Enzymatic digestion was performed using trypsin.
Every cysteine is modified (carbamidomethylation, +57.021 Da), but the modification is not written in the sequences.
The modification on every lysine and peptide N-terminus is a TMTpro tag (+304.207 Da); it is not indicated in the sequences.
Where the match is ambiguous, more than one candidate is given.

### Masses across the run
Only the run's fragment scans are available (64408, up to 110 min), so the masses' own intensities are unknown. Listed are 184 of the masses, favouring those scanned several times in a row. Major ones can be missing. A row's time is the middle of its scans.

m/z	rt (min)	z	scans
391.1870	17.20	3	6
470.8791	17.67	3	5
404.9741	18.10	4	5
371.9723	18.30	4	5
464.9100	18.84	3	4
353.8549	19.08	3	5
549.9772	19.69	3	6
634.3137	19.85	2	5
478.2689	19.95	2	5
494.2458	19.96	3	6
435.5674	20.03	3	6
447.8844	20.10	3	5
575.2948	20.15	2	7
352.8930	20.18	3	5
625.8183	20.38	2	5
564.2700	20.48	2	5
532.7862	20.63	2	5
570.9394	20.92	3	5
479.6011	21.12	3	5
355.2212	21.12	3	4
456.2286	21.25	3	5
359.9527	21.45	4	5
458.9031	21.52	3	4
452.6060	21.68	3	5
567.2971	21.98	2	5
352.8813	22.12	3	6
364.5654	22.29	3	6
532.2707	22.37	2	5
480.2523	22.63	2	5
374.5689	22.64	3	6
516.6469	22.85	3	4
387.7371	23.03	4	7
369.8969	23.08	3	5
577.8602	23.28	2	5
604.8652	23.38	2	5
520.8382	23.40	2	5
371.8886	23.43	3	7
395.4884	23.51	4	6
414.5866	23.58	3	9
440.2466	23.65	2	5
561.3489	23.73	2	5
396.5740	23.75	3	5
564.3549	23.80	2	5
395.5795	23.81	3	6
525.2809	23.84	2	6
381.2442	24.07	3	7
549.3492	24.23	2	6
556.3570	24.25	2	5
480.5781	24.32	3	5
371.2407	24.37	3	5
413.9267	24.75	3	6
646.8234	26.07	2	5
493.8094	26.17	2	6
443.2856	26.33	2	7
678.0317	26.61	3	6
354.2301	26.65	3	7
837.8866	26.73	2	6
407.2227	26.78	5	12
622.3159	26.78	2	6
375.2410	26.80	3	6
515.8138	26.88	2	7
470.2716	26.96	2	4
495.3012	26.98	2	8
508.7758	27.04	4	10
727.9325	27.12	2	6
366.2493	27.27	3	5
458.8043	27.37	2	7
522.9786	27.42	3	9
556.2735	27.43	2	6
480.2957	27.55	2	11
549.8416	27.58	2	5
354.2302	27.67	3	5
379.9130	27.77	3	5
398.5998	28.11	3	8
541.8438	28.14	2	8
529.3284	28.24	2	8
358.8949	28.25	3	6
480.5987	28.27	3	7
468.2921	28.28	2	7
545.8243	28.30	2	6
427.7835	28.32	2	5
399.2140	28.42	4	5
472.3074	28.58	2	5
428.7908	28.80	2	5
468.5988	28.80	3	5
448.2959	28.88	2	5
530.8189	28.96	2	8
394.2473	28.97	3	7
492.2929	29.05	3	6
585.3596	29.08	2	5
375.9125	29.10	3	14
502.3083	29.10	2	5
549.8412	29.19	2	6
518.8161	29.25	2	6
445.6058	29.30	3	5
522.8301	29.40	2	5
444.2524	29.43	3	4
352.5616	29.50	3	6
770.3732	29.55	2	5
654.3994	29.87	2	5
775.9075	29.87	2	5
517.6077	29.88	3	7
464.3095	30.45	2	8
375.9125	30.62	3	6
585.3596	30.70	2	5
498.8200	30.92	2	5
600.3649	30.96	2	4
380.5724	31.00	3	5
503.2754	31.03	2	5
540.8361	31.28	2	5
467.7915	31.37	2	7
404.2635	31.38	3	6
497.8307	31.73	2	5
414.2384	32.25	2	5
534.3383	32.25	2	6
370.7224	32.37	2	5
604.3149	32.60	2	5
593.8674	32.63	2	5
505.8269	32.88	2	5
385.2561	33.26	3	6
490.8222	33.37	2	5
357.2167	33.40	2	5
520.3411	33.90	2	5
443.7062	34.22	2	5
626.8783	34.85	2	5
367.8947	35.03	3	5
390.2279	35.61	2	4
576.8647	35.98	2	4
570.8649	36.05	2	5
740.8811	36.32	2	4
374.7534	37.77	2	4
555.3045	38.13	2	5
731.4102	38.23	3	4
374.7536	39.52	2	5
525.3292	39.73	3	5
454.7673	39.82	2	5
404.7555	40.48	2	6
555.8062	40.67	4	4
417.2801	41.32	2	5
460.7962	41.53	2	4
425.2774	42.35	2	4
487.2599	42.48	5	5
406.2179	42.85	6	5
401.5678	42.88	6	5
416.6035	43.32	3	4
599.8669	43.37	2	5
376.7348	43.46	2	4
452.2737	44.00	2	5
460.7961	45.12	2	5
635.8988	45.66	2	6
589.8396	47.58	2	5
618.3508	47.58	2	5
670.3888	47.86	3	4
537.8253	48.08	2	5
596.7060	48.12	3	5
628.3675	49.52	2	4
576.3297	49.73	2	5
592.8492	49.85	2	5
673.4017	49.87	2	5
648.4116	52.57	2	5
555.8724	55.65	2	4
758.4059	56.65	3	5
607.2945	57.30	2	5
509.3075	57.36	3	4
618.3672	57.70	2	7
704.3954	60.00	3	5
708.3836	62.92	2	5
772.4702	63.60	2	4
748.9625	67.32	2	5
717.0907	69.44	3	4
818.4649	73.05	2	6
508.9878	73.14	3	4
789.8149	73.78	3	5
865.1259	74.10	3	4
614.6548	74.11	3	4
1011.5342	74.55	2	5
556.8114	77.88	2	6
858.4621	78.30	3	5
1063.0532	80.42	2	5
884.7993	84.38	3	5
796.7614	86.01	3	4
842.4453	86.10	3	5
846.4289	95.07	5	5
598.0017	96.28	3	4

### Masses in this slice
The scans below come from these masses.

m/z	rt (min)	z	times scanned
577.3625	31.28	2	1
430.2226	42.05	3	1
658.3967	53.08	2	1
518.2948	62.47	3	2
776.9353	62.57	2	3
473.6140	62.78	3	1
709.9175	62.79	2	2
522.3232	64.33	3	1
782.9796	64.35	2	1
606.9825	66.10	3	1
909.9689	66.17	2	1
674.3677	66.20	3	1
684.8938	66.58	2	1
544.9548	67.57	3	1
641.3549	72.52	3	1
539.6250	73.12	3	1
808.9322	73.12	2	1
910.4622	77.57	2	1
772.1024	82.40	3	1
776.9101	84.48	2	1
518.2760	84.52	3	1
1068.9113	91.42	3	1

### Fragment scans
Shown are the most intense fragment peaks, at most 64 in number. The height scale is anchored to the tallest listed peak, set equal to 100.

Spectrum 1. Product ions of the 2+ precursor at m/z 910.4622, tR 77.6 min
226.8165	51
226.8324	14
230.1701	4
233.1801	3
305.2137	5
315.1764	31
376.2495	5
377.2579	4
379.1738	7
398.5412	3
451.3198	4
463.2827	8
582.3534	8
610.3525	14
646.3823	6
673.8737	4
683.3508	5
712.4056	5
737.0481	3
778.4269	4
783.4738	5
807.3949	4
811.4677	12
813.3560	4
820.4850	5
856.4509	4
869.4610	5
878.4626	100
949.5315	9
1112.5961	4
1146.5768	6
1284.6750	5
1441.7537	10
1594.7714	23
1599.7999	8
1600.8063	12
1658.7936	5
Best hit: GTFPLEYTLDGM(+15.99)R, probability 0.99
Explained peaks: 379.1738 (y3), 463.2827 (b2), 610.3525 (b3), 820.4850 (b5), 949.5315 (b6), 1112.5961 (b7), 1441.7537 (b10), 315.1764 (y3-CH4SO), 807.3949 (y7-CH4SO), 1146.5768 (y10-CH4SO), 582.3534 (a3), 878.4626 (parent-CH4SO++), 305.2137 (tag ion)

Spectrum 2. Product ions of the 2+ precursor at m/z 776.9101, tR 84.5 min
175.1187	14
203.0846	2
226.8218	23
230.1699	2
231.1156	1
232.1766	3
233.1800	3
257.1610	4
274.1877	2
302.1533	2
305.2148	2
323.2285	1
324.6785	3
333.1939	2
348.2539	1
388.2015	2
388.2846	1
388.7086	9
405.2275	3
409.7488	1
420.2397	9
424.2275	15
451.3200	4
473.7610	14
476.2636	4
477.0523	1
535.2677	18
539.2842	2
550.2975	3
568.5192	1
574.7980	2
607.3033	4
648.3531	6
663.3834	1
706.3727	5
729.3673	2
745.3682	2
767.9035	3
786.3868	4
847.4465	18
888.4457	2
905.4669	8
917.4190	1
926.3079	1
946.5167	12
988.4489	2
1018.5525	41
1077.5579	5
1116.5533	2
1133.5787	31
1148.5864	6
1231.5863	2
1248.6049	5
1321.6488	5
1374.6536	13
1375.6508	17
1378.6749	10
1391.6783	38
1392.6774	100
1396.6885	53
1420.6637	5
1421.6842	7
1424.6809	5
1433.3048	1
Best hit: DDLQAVMAMVR, probability 0.99
Explained peaks: 175.1187 (y1), 274.1877 (y2), 405.2275 (y3), 476.2636 (y4), 607.3033 (y5), 706.3727 (y6), 905.4669 (y8), 1018.5525 (y9), 1133.5787 (y10), 420.2397 (b1), 535.2677 (b2), 648.3531 (b3), 847.4465 (b5), 946.5167 (b6), 1077.5579 (b7), 1148.5864 (b8), 257.1610 (y2-NH3), 388.2015 (y3-NH3), 888.4457 (y8-NH3), 1116.5533 (y10-NH3), 767.9035 (parent-H2O++), 302.1533 (int AVM), 305.2148 (tag ion)

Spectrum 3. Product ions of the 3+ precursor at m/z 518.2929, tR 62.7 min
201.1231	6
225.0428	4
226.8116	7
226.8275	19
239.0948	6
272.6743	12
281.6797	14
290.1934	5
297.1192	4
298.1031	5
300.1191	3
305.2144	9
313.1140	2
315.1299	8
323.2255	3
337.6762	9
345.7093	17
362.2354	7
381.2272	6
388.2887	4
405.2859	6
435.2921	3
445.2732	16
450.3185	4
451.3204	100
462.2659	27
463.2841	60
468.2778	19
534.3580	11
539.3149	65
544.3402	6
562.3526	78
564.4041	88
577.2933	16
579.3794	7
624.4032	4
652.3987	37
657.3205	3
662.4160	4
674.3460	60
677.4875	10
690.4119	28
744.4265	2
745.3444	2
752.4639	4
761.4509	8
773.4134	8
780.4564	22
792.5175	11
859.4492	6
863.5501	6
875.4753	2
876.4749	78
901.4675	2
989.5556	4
Best hit: YAIQVPDSVTR, probability 0.99
Explained peaks: 462.2659 (y4), 577.2933 (y5), 674.3460 (y6), 337.6762 (y6++), 773.4134 (y7), 901.4675 (y8), 468.2778 (b1), 539.3149 (b2), 652.3987 (b3), 780.4564 (b4), 657.3205 (y6-NH3), 624.4032 (a3), 752.4639 (a4), 300.1191 (int PDS), 305.2144 (tag ion)
Probable second peptide in the scan: GTVQADILK, charge 3, m/z 518.32; its peaks: 451.3204 (y1), 463.2841 (b2), 562.3526 (b3), 564.4041 (y2), 677.4875 (y3), 690.4119 (b4), 761.4509 (b5), 792.5175 (y4), 863.5501 (y5), 876.4749 (b6), 989.5556 (b7)

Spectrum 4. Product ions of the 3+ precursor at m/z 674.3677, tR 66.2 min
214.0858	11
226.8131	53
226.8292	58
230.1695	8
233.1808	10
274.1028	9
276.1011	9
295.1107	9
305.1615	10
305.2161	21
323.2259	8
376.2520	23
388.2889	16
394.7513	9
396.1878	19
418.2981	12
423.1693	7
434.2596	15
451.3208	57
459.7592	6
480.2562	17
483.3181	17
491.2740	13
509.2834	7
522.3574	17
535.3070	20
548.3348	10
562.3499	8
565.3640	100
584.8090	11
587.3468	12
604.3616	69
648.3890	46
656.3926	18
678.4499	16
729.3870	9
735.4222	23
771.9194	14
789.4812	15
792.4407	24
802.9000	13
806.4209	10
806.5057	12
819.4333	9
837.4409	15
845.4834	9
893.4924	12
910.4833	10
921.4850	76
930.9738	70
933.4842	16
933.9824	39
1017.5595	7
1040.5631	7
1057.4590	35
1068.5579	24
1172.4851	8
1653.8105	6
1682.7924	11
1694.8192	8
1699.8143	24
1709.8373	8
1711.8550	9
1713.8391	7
Best hit: ETLSGEFM(+15.99)QINK, probability 0.99
Explained peaks: 451.3208 (y1), 565.3640 (y2), 678.4499 (y3), 806.5057 (y4), 434.2596 (b1), 535.3070 (b2), 648.3890 (b3), 735.4222 (b4), 792.4407 (b5), 921.4850 (b6), 1068.5579 (b7), 548.3348 (y2-NH3), 789.4812 (y4-NH3), 893.4924 (a6), 1040.5631 (a7), 274.1028 (int SGE), 423.1693 (int FM(+15.99)Q), 305.2161 (tag ion)

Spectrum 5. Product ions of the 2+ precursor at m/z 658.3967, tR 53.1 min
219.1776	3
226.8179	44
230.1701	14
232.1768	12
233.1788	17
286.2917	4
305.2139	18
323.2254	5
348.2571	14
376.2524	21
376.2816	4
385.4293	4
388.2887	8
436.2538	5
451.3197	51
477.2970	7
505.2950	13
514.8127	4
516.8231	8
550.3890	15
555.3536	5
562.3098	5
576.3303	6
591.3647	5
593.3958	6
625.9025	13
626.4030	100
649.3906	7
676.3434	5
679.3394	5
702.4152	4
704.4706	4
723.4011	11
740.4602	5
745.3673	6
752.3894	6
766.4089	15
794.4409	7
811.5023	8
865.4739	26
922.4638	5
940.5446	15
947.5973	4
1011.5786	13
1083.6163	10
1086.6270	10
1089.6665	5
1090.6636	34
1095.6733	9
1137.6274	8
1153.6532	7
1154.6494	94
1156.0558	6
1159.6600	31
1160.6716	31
Best hit: AEAFAAK, probability 0.99
Explained peaks: 451.3197 (y1), 593.3958 (y3), 740.4602 (y4), 811.5023 (y5), 940.5446 (y6), 376.2524 (b1), 505.2950 (b2), 576.3303 (b3), 723.4011 (b4), 794.4409 (b5), 865.4739 (b6), 348.2571 (a1), 477.2970 (a2), 649.3906 (parent-H2O++), 305.2139 (tag ion)

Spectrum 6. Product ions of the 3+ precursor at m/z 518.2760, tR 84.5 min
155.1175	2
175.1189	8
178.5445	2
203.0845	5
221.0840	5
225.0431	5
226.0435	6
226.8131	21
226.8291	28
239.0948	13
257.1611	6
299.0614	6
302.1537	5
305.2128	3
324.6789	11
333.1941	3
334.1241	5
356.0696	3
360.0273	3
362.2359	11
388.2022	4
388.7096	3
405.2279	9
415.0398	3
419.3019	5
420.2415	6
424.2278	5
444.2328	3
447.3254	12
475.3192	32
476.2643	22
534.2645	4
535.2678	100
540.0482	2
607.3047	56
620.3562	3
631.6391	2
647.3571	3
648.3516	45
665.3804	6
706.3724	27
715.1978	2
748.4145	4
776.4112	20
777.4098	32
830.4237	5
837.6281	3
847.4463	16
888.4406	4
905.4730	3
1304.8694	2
Same neutral mass as scan 2, in a different charge state and at about the same time. Shared peaks include that scan's b3, b5, y1, y3, y4, y5, y6 and y8.
Best hit: DDLQAVMAMVR, probability 0.99
Explained peaks: 175.1189 (y1), 405.2279 (y3), 476.2643 (y4), 607.3047 (y5), 706.3724 (y6), 777.4098 (y7), 905.4730 (y8), 420.2415 (b1), 535.2678 (b2), 648.3516 (b3), 776.4112 (b4), 847.4463 (b5), 257.1611 (y2-NH3), 388.2022 (y3-NH3), 888.4406 (y8-NH3), 830.4237 (b5-NH3), 620.3562 (a3), 748.4145 (a4), 203.0845 (int MA), 302.1537 (int AVM), 334.1241 (int MAM), 305.2128 (tag ion)

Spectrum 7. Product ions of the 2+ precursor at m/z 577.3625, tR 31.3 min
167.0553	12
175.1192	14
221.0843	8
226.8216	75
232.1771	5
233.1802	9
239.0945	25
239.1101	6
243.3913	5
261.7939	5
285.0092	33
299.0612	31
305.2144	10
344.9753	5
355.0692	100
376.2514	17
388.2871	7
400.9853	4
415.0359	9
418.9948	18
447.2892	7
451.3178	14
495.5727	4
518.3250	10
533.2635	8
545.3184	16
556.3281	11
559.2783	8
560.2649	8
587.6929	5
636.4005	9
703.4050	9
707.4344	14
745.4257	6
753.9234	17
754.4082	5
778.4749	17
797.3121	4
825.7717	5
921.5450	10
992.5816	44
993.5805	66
Best hit: AAAGAGK, probability 0.90
Explained peaks: 451.3178 (y1), 636.4005 (y4), 707.4344 (y5), 778.4749 (y6), 376.2514 (b1), 447.2892 (b2), 518.3250 (b3), 703.4050 (b6), 305.2144 (tag ion)

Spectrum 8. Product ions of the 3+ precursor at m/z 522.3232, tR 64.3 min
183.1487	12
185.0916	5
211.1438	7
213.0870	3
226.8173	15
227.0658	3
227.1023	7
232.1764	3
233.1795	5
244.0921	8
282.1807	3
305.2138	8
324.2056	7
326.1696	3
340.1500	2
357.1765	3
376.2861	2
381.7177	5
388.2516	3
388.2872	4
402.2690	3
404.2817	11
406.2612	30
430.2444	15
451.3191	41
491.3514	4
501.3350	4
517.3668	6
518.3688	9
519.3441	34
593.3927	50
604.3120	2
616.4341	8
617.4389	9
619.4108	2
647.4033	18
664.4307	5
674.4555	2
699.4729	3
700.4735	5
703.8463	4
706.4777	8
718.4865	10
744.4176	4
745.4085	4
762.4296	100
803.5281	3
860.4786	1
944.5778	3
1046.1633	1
Best hit: TIQDPLAAK, probability 0.99
Explained peaks: 451.3191 (y1), 593.3927 (y3), 706.4777 (y4), 803.5281 (y5), 402.2690 (y5++), 406.2612 (b1), 519.3441 (b2), 647.4033 (b3), 762.4296 (b4), 501.3350 (b2-H2O), 744.4176 (b4-H2O), 745.4085 (b4-NH3), 491.3514 (a2), 619.4108 (a3), 183.1487 (int PL-CO), 185.0916 (int DP-CO), 211.1438 (int PL), 213.0870 (int DP), 244.0921 (int QD), 282.1807 (int PLA), 326.1696 (int DPL), 357.1765 (int IQD), 305.2138 (tag ion)

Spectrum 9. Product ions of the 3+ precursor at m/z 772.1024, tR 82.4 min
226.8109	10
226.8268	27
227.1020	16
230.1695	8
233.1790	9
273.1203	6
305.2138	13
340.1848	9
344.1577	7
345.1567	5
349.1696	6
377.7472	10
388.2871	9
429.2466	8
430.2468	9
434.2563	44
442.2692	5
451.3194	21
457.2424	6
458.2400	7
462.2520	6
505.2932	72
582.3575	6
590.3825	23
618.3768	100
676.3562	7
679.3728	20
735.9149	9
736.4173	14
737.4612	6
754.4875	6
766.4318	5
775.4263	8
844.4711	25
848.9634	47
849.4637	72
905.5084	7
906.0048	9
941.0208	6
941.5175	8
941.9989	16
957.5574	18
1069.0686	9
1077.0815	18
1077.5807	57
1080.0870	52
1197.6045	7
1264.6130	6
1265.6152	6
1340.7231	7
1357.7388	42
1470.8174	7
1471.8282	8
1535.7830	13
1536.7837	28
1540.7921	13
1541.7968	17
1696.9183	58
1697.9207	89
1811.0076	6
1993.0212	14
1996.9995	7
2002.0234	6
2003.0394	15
Best hit: EAIPELPTFEEFRK, probability 0.99
Explained peaks: 451.3194 (y1), 754.4875 (y3), 377.7472 (y3++), 442.2692 (y4++), 1357.7388 (y8), 679.3728 (y8++), 1470.8174 (y9), 735.9149 (y9++), 1696.9183 (y11), 848.9634 (y11++), 905.5084 (y12++), 941.0208 (y13++), 434.2563 (b1), 505.2932 (b2), 618.3768 (b3), 844.4711 (b5), 957.5574 (b6), 737.4612 (y3-NH3), 1340.7231 (y8-NH3), 590.3825 (a3), 766.4318 (parent-NH3+++), 227.1020 (int PE), 340.1848 (int IPE), 305.2138 (tag ion), 736.4173 (y9++ isotope), 849.4637 (y11++ isotope), 906.0048 (y12++ isotope), 941.5175 (y13++ isotope), 1471.8282 (y9 isotope), 1697.9207 (y11 isotope)

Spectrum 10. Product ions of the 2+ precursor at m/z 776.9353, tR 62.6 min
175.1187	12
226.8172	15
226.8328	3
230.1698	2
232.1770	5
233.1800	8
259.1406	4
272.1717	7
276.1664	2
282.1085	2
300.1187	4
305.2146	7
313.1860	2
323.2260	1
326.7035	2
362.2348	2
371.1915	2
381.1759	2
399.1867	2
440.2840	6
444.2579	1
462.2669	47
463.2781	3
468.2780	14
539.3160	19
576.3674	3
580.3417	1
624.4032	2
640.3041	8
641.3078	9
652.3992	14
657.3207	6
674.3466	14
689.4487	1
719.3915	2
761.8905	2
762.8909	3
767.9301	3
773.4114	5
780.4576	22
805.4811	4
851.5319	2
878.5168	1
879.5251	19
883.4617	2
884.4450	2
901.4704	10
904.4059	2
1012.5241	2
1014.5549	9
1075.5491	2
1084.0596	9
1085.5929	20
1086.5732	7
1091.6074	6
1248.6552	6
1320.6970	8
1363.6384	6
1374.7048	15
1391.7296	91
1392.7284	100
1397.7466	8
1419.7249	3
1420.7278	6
The same neutral mass as scan 3, in a different charge state and at about the same time. The peaks in common include that scan's b1, b2, b3, b4, y4, y6, y7 and y8.
Best hit: YAIQVPDSVTR, probability 0.99
Explained peaks: 175.1187 (y1), 276.1664 (y2), 462.2669 (y4), 674.3466 (y6), 773.4114 (y7), 901.4704 (y8), 1014.5549 (y9), 1085.5929 (y10), 468.2780 (b1), 539.3160 (b2), 652.3992 (b3), 780.4576 (b4), 879.5251 (b5), 1091.6074 (b7), 259.1406 (y2-NH3), 444.2579 (y4-H2O), 657.3207 (y6-NH3), 883.4617 (y8-H2O), 884.4450 (y8-NH3), 440.2840 (a1), 624.4032 (a3), 851.5319 (a5), 767.9301 (parent-H2O++), 282.1085 (int PDS-H2O), 300.1187 (int PDS), 313.1860 (int AIQ), 399.1867 (int VPDS), 305.2146 (tag ion)

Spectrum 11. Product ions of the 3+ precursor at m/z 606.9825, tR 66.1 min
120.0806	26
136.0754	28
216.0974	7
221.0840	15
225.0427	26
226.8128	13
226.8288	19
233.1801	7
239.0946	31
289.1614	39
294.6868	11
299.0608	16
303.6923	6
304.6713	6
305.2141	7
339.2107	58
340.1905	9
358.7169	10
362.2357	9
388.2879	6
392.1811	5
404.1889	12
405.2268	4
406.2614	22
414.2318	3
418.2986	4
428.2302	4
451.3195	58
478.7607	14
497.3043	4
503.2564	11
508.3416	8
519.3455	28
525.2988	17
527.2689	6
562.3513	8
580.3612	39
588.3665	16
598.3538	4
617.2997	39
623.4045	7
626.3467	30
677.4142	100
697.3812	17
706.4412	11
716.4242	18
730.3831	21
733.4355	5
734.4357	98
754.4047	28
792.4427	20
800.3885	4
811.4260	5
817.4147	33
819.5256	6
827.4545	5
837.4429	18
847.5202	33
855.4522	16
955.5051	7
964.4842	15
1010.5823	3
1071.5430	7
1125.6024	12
Best hit: GYTAGTFSLNVDGGR, probability 0.99
Explained peaks: 289.1614 (y3), 404.1889 (y4), 503.2564 (y5), 617.2997 (y6), 730.3831 (y7), 817.4147 (y8), 964.4842 (y9), 362.2357 (b1), 525.2988 (b2), 626.3467 (b3), 697.3812 (b4), 754.4047 (b5), 855.4522 (b6), 800.3885 (y8-NH3), 837.4429 (b6-H2O), 1071.5430 (b8-H2O), 497.3043 (a2), 598.3538 (a3), 827.4545 (a6), 414.2318 (int SLNV), 120.0806 (Imm-F), 136.0754 (Imm-Y), 305.2141 (tag ion)

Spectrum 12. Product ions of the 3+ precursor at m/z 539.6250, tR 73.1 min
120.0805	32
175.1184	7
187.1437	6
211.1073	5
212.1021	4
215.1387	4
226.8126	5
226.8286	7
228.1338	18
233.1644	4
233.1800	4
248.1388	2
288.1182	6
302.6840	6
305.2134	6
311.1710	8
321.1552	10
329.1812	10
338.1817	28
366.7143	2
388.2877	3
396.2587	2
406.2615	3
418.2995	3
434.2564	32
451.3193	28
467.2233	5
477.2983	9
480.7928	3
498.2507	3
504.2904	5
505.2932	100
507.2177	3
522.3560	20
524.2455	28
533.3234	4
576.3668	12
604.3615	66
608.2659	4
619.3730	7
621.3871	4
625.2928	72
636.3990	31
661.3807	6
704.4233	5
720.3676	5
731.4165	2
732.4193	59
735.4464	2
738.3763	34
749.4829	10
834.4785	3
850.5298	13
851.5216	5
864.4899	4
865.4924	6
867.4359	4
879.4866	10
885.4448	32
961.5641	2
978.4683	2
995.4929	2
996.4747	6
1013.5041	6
Best hit: EAVQFLTGEYR, probability 0.99
Explained peaks: 175.1184 (y1), 338.1817 (y2), 467.2233 (y3), 524.2455 (y4), 625.2928 (y5), 738.3763 (y6), 885.4448 (y7), 1013.5041 (y8), 434.2564 (b1), 505.2932 (b2), 604.3615 (b3), 732.4193 (b4), 879.4866 (b5), 321.1552 (y2-NH3), 507.2177 (y4-NH3), 608.2659 (y5-NH3), 720.3676 (y6-H2O), 867.4359 (y7-H2O), 995.4929 (y8-H2O), 996.4747 (y8-NH3), 498.2507 (y8-H2O++), 406.2615 (a1), 477.2983 (a2), 576.3668 (a3), 704.4233 (a4), 187.1437 (int LT-CO), 215.1387 (int LT), 228.1338 (int VQ), 288.1182 (int TGE), 120.0805 (Imm-F), 305.2134 (tag ion)

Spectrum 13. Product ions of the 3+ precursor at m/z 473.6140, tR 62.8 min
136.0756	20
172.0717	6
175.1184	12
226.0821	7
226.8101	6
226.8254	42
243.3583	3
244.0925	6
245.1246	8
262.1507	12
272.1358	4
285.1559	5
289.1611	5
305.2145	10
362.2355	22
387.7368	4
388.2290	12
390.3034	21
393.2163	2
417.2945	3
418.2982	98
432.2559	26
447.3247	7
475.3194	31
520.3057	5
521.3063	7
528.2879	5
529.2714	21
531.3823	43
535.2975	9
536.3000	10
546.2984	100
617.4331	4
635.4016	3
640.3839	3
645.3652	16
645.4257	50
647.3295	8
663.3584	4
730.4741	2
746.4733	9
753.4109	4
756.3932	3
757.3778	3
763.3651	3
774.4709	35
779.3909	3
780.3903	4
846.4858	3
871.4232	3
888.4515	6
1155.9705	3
Best hit: IINEVNGISR, probability 0.99
Explained peaks: 175.1184 (y1), 262.1507 (y2), 432.2559 (y4), 546.2984 (y5), 645.3652 (y6), 888.4515 (y8), 418.2982 (b1), 531.3823 (b2), 645.4257 (b3), 774.4709 (b4), 245.1246 (y2-NH3), 528.2879 (y5-H2O), 529.2714 (y5-NH3), 756.3932 (y7-H2O), 757.3778 (y7-NH3), 871.4232 (y8-NH3), 390.3034 (a1), 617.4331 (a3), 746.4733 (a4), 172.0717 (int NG), 226.0821 (int NE-H2O), 244.0925 (int NE), 285.1559 (int NGI), 305.2145 (tag ion)
Probable second peptide in the scan: GIYDQFVNR, charge 3, m/z 472.59; its peaks: 289.1611 (y2), 388.2290 (y3), 475.3194 (b2), 535.2975 (y4), 663.3584 (y5), 753.4109 (b4)

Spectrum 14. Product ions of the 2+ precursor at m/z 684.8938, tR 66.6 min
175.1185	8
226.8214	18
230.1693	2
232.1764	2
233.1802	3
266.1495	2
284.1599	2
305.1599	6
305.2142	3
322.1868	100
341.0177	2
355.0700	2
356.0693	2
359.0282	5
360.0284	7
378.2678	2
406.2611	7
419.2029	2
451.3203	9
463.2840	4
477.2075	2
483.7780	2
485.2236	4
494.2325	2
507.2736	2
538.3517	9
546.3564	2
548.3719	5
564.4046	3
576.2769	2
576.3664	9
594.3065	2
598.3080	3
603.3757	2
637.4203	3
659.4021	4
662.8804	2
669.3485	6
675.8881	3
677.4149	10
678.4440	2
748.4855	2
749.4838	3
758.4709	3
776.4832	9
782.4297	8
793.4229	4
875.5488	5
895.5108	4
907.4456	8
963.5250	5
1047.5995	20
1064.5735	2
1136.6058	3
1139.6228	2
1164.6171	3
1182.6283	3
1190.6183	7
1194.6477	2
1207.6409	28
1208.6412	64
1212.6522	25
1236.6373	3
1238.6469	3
Best hit: TGITVVGDFR, probability 0.99
Explained peaks: 175.1185 (y1), 322.1868 (y2), 494.2325 (y4), 793.4229 (y7), 963.5250 (y9), 406.2611 (b1), 463.2840 (b2), 576.3664 (b3), 677.4149 (b4), 776.4832 (b5), 875.5488 (b6), 1047.5995 (b8), 305.1599 (y2-NH3), 419.2029 (y3-H2O), 477.2075 (y4-NH3), 576.2769 (y5-NH3), 659.4021 (b4-H2O), 758.4709 (b5-H2O), 378.2678 (a1), 548.3719 (a3), 748.4855 (a5), 675.8881 (parent-H2O++), 305.2142 (tag ion)

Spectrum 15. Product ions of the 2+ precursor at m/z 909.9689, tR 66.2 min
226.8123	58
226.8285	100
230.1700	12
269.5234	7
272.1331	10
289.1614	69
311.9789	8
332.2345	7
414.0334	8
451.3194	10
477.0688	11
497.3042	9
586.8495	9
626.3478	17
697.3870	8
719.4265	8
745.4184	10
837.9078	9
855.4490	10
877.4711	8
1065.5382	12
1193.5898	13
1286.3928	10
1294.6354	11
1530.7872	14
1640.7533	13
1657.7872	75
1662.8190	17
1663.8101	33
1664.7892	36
The same neutral mass as scan 11, in a different charge state and at about the same time. Shared peaks include that scan's b3, b4, b6 and y3.
Best hit: GYTAGTFSLNVDGGR, probability 0.90
Explained peaks: 289.1614 (y3), 1065.5382 (y10), 1193.5898 (y12), 1294.6354 (y13), 626.3478 (b3), 697.3870 (b4), 855.4490 (b6), 1530.7872 (b12), 272.1331 (y3-NH3), 497.3042 (a2)

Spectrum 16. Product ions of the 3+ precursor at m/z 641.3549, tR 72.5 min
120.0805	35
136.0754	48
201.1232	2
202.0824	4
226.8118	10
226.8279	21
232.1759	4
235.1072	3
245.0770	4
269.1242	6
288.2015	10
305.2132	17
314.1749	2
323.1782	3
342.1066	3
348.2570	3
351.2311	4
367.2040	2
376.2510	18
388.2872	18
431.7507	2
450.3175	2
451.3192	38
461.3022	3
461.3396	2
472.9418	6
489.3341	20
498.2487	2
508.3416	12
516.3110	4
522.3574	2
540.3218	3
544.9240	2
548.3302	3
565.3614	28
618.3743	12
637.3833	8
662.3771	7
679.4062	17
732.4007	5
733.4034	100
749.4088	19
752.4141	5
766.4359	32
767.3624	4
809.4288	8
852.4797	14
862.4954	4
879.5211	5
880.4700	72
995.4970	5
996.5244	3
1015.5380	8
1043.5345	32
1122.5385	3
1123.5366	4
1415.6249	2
Best hit: AIEN(+0.98)FYISNNK, probability 0.99
Explained peaks: 451.3192 (y1), 565.3614 (y2), 679.4062 (y3), 766.4359 (y4), 879.5211 (y5), 376.2510 (b1), 489.3341 (b2), 618.3743 (b3), 733.4034 (b4), 880.4700 (b5), 1043.5345 (b6), 548.3302 (y2-NH3), 662.3771 (y3-NH3), 749.4088 (y4-NH3), 862.4954 (y5-NH3), 431.7507 (y5-NH3++), 348.2570 (a1), 461.3396 (a2), 852.4797 (a5), 1015.5380 (a6), 201.1232 (int IS), 202.0824 (int SN), 245.0770 (int EN(+0.98)), 120.0805 (Imm-F), 136.0754 (Imm-Y), 305.2132 (tag ion)

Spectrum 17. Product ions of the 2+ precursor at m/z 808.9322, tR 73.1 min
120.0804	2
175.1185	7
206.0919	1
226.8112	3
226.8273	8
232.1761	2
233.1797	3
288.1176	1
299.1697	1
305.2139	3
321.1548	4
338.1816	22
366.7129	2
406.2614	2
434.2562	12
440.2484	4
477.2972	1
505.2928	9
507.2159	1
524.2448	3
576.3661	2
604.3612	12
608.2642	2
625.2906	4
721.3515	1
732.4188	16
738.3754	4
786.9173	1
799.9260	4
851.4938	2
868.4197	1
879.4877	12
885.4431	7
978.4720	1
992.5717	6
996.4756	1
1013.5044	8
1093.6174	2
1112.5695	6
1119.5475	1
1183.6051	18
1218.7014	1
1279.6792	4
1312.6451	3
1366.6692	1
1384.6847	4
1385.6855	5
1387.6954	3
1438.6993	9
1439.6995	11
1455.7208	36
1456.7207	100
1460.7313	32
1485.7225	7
Same neutral mass as scan 12, at another charge and at about the same time. The peaks in common include that scan's b5, y1, y2, y4, y5, y6, y7 and y8.
Best hit: EAVQFLTGEYR, probability 0.99
Explained peaks: 175.1185 (y1), 338.1816 (y2), 524.2448 (y4), 625.2906 (y5), 738.3754 (y6), 885.4431 (y7), 1013.5044 (y8), 1112.5695 (y9), 1183.6051 (y10), 434.2562 (b1), 505.2928 (b2), 604.3612 (b3), 732.4188 (b4), 879.4877 (b5), 992.5717 (b6), 1093.6174 (b7), 1279.6792 (b9), 321.1548 (y2-NH3), 507.2159 (y4-NH3), 608.2642 (y5-NH3), 721.3515 (y6-NH3), 868.4197 (y7-NH3), 996.4756 (y8-NH3), 406.2614 (a1), 477.2972 (a2), 576.3661 (a3), 851.4938 (a5), 799.9260 (parent-H2O++), 288.1176 (int TGE), 299.1697 (int AVQ), 120.0804 (Imm-F), 305.2139 (tag ion)

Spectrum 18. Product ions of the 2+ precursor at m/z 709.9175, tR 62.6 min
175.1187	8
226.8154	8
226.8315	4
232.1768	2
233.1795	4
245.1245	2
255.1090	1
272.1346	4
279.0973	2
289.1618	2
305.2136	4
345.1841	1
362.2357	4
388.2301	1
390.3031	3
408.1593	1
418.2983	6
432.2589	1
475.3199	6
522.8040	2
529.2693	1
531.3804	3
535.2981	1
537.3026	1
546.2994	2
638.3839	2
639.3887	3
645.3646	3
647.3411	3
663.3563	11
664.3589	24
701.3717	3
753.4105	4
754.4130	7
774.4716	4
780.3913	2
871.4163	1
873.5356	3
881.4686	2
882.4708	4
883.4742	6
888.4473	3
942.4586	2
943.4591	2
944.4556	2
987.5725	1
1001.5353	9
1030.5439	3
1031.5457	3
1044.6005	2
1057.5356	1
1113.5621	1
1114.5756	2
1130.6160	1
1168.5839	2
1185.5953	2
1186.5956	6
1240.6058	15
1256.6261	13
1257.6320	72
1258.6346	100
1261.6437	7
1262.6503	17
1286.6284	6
Same neutral mass as scan 13, in a different charge state and at about the same time. The peaks in common include scan 13's b1, b2, b4, y1, y4, y5, y6 and y8.
Best hit: IINEVNGISR, probability 0.90
Explained peaks: 175.1187 (y1), 432.2589 (y4), 546.2994 (y5), 645.3646 (y6), 888.4473 (y8), 1001.5353 (y9), 418.2983 (b1), 531.3804 (b2), 774.4716 (b4), 873.5356 (b5), 987.5725 (b6), 1044.6005 (b7), 245.1245 (y2-NH3), 529.2693 (y5-NH3), 871.4163 (y8-NH3), 390.3031 (a1), 305.2136 (tag ion)
Probable second peptide in the scan: GIYDQFVNR, charge 2, m/z 708.38; its peaks: 289.1618 (y2), 388.2301 (y3), 475.3199 (b2), 535.2981 (y4), 638.3839 (b3), 663.3563 (y5), 753.4105 (b4), 881.4686 (b5)

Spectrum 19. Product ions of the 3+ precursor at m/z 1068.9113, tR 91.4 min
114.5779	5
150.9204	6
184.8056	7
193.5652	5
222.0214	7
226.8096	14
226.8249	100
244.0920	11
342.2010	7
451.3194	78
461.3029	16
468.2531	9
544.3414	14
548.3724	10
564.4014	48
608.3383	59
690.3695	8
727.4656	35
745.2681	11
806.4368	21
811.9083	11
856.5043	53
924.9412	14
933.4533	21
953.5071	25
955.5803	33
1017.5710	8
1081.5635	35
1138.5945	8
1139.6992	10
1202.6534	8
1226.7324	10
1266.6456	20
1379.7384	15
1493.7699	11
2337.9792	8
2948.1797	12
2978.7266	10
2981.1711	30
Best hit: GVM(+15.99)PTFQGQLNENELSALVEYIK, probability 0.99
Explained peaks: 451.3194 (y1), 564.4014 (y2), 727.4656 (y3), 856.5043 (y4), 955.5803 (y5), 1139.6992 (y7), 1226.7324 (y8), 461.3029 (b2), 608.3383 (b3), 806.4368 (b5), 953.5071 (b6), 1081.5635 (b7), 1138.5945 (b8), 1266.6456 (b9), 1379.7384 (b10), 1493.7699 (b11), 544.3414 (b3-CH4SO), 1017.5710 (b7-CH4SO), 1202.6534 (b9-CH4SO), 244.0920 (int NE), 342.2010 (int LVE)

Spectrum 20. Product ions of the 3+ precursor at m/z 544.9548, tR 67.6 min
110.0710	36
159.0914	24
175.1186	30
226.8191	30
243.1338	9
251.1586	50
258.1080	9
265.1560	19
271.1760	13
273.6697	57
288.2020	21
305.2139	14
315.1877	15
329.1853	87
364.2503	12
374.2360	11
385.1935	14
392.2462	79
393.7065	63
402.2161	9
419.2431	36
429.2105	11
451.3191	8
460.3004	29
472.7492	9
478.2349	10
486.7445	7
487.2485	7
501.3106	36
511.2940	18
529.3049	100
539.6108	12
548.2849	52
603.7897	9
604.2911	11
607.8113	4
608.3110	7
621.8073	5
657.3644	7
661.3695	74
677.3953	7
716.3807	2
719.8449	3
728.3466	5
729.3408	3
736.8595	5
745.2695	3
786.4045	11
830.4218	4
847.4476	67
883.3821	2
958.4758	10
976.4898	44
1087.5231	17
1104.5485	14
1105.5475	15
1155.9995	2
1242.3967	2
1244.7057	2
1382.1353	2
Best hit: SHQEWLEMIR, probability 0.99
Explained peaks: 175.1186 (y1), 288.2020 (y2), 419.2431 (y3), 548.2849 (y4), 661.3695 (y5), 847.4476 (y6), 976.4898 (y7), 1104.5485 (y8), 392.2462 (b1), 529.3049 (b2), 265.1560 (b2++), 657.3644 (b3), 329.1853 (b3++), 786.4045 (b4), 393.7065 (b4++), 486.7445 (b5++), 607.8113 (b7++), 271.1760 (y2-NH3), 402.2161 (y3-NH3), 830.4218 (y6-NH3), 958.4758 (y7-H2O), 1087.5231 (y8-NH3), 511.2940 (b2-H2O), 385.1935 (b4-NH3++), 478.2349 (b5-NH3++), 364.2503 (a1), 501.3106 (a2), 243.1338 (int LE), 258.1080 (int QE), 429.2105 (int EWL), 110.0710 (Imm-H), 159.0914 (Imm-W), 305.2139 (tag ion), 487.2485 (b5++ isotope), 1105.5475 (y8 isotope)

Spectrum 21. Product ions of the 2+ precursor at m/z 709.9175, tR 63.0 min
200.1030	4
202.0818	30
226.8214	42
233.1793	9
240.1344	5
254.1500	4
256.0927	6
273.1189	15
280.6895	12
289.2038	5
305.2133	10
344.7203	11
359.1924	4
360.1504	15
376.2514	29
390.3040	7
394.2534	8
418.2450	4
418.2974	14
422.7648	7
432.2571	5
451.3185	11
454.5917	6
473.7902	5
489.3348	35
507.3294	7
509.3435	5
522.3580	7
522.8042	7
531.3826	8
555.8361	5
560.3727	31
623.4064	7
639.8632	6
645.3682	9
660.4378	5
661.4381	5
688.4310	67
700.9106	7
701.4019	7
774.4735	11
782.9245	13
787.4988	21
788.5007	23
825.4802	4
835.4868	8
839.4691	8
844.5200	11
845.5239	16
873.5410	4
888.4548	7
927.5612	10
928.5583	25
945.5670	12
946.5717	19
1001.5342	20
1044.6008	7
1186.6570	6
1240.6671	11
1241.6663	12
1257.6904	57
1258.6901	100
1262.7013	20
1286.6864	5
The same precursor as scan 18 and at about the same time. The peaks in common include that scan's b2, b4, b5, b7, y4, y6, y8 and y9.
Best hit: IINEVNGISR, probability 0.90
Explained peaks: 432.2571 (y4), 645.3682 (y6), 888.4548 (y8), 1001.5342 (y9), 418.2974 (b1), 531.3826 (b2), 774.4735 (b4), 873.5410 (b5), 1044.6008 (b7), 390.3040 (a1), 700.9106 (parent-H2O++), 701.4019 (parent-NH3++), 305.2133 (tag ion)

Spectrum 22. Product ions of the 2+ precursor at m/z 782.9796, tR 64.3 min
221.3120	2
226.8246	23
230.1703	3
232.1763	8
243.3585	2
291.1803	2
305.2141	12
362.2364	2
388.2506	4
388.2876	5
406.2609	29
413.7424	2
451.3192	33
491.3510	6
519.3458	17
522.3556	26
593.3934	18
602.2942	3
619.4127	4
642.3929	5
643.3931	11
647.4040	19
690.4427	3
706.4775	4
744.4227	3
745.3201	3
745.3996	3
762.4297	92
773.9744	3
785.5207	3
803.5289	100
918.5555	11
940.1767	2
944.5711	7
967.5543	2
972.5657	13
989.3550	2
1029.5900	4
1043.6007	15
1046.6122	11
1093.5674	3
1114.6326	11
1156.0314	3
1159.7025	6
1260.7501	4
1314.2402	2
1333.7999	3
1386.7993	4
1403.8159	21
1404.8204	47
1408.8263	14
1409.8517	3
The same neutral mass as scan 8, in a different charge state and at about the same time. Recurring here: scan 8's b1, b2, b3, b4, y1, y3, y4 and y5.
Best hit: TIQDPLAAK, probability 0.99
Explained peaks: 451.3192 (y1), 522.3556 (y2), 593.3934 (y3), 706.4775 (y4), 803.5289 (y5), 918.5555 (y6), 1046.6122 (y7), 1159.7025 (y8), 406.2609 (b1), 519.3458 (b2), 647.4040 (b3), 762.4297 (b4), 972.5657 (b6), 1043.6007 (b7), 1114.6326 (b8), 1029.5900 (y7-NH3), 744.4227 (b4-H2O), 745.3996 (b4-NH3), 491.3510 (a2), 619.4127 (a3), 944.5711 (a6), 773.9744 (parent-H2O++), 305.2141 (tag ion)

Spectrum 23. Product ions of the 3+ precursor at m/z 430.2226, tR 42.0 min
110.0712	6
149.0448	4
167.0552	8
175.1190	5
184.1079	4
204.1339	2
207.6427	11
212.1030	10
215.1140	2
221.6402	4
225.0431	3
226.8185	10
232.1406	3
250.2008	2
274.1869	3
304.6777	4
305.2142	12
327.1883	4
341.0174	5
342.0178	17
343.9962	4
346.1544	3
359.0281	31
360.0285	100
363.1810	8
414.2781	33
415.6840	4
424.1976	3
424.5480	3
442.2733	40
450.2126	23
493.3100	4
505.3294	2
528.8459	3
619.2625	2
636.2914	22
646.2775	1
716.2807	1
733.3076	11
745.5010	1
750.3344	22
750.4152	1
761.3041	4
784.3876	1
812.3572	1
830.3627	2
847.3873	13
Best hit: HPNWSMGR, probability 0.99
Explained peaks: 175.1190 (y1), 232.1406 (y2), 363.1810 (y3), 450.2126 (y4), 636.2914 (y5), 750.3344 (y6), 847.3873 (y7), 424.1976 (y7++), 442.2733 (b1), 221.6402 (b1++), 327.1883 (b3++), 215.1140 (y2-NH3), 346.1544 (y3-NH3), 619.2625 (y5-NH3), 733.3076 (y6-NH3), 830.3627 (y7-NH3), 415.6840 (y7-NH3++), 414.2781 (a1), 424.5480 (parent-NH3+++), 184.1079 (int PN-CO), 212.1030 (int PN), 110.0712 (Imm-H), 305.2142 (tag ion)

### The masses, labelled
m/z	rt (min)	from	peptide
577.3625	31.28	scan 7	AAAGAGK
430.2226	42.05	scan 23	HPNWSMGR
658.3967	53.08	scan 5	AEAFAAK
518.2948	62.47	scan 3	YAIQVPDSVTR
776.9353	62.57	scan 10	YAIQVPDSVTR
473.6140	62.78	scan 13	IINEVNGISR
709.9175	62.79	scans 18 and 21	IINEVNGISR
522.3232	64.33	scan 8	TIQDPLAAK
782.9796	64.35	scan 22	TIQDPLAAK
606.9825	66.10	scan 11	GYTAGTFSLNVDGGR
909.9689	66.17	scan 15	GYTAGTFSLNVDGGR
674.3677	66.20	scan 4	ETLSGEFM(+15.99)QINK
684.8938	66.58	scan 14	TGITVVGDFR
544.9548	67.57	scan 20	SHQEWLEMIR
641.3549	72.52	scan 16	AIEN(+0.98)FYISNNK
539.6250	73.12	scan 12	EAVQFLTGEYR
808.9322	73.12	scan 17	EAVQFLTGEYR
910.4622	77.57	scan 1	GTFPLEYTLDGM(+15.99)R
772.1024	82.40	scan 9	EAIPELPTFEEFRK
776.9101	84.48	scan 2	DDLQAVMAMVR
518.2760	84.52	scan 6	DDLQAVMAMVR
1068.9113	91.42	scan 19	GVM(+15.99)PTFQGQLNENELSALVEYIK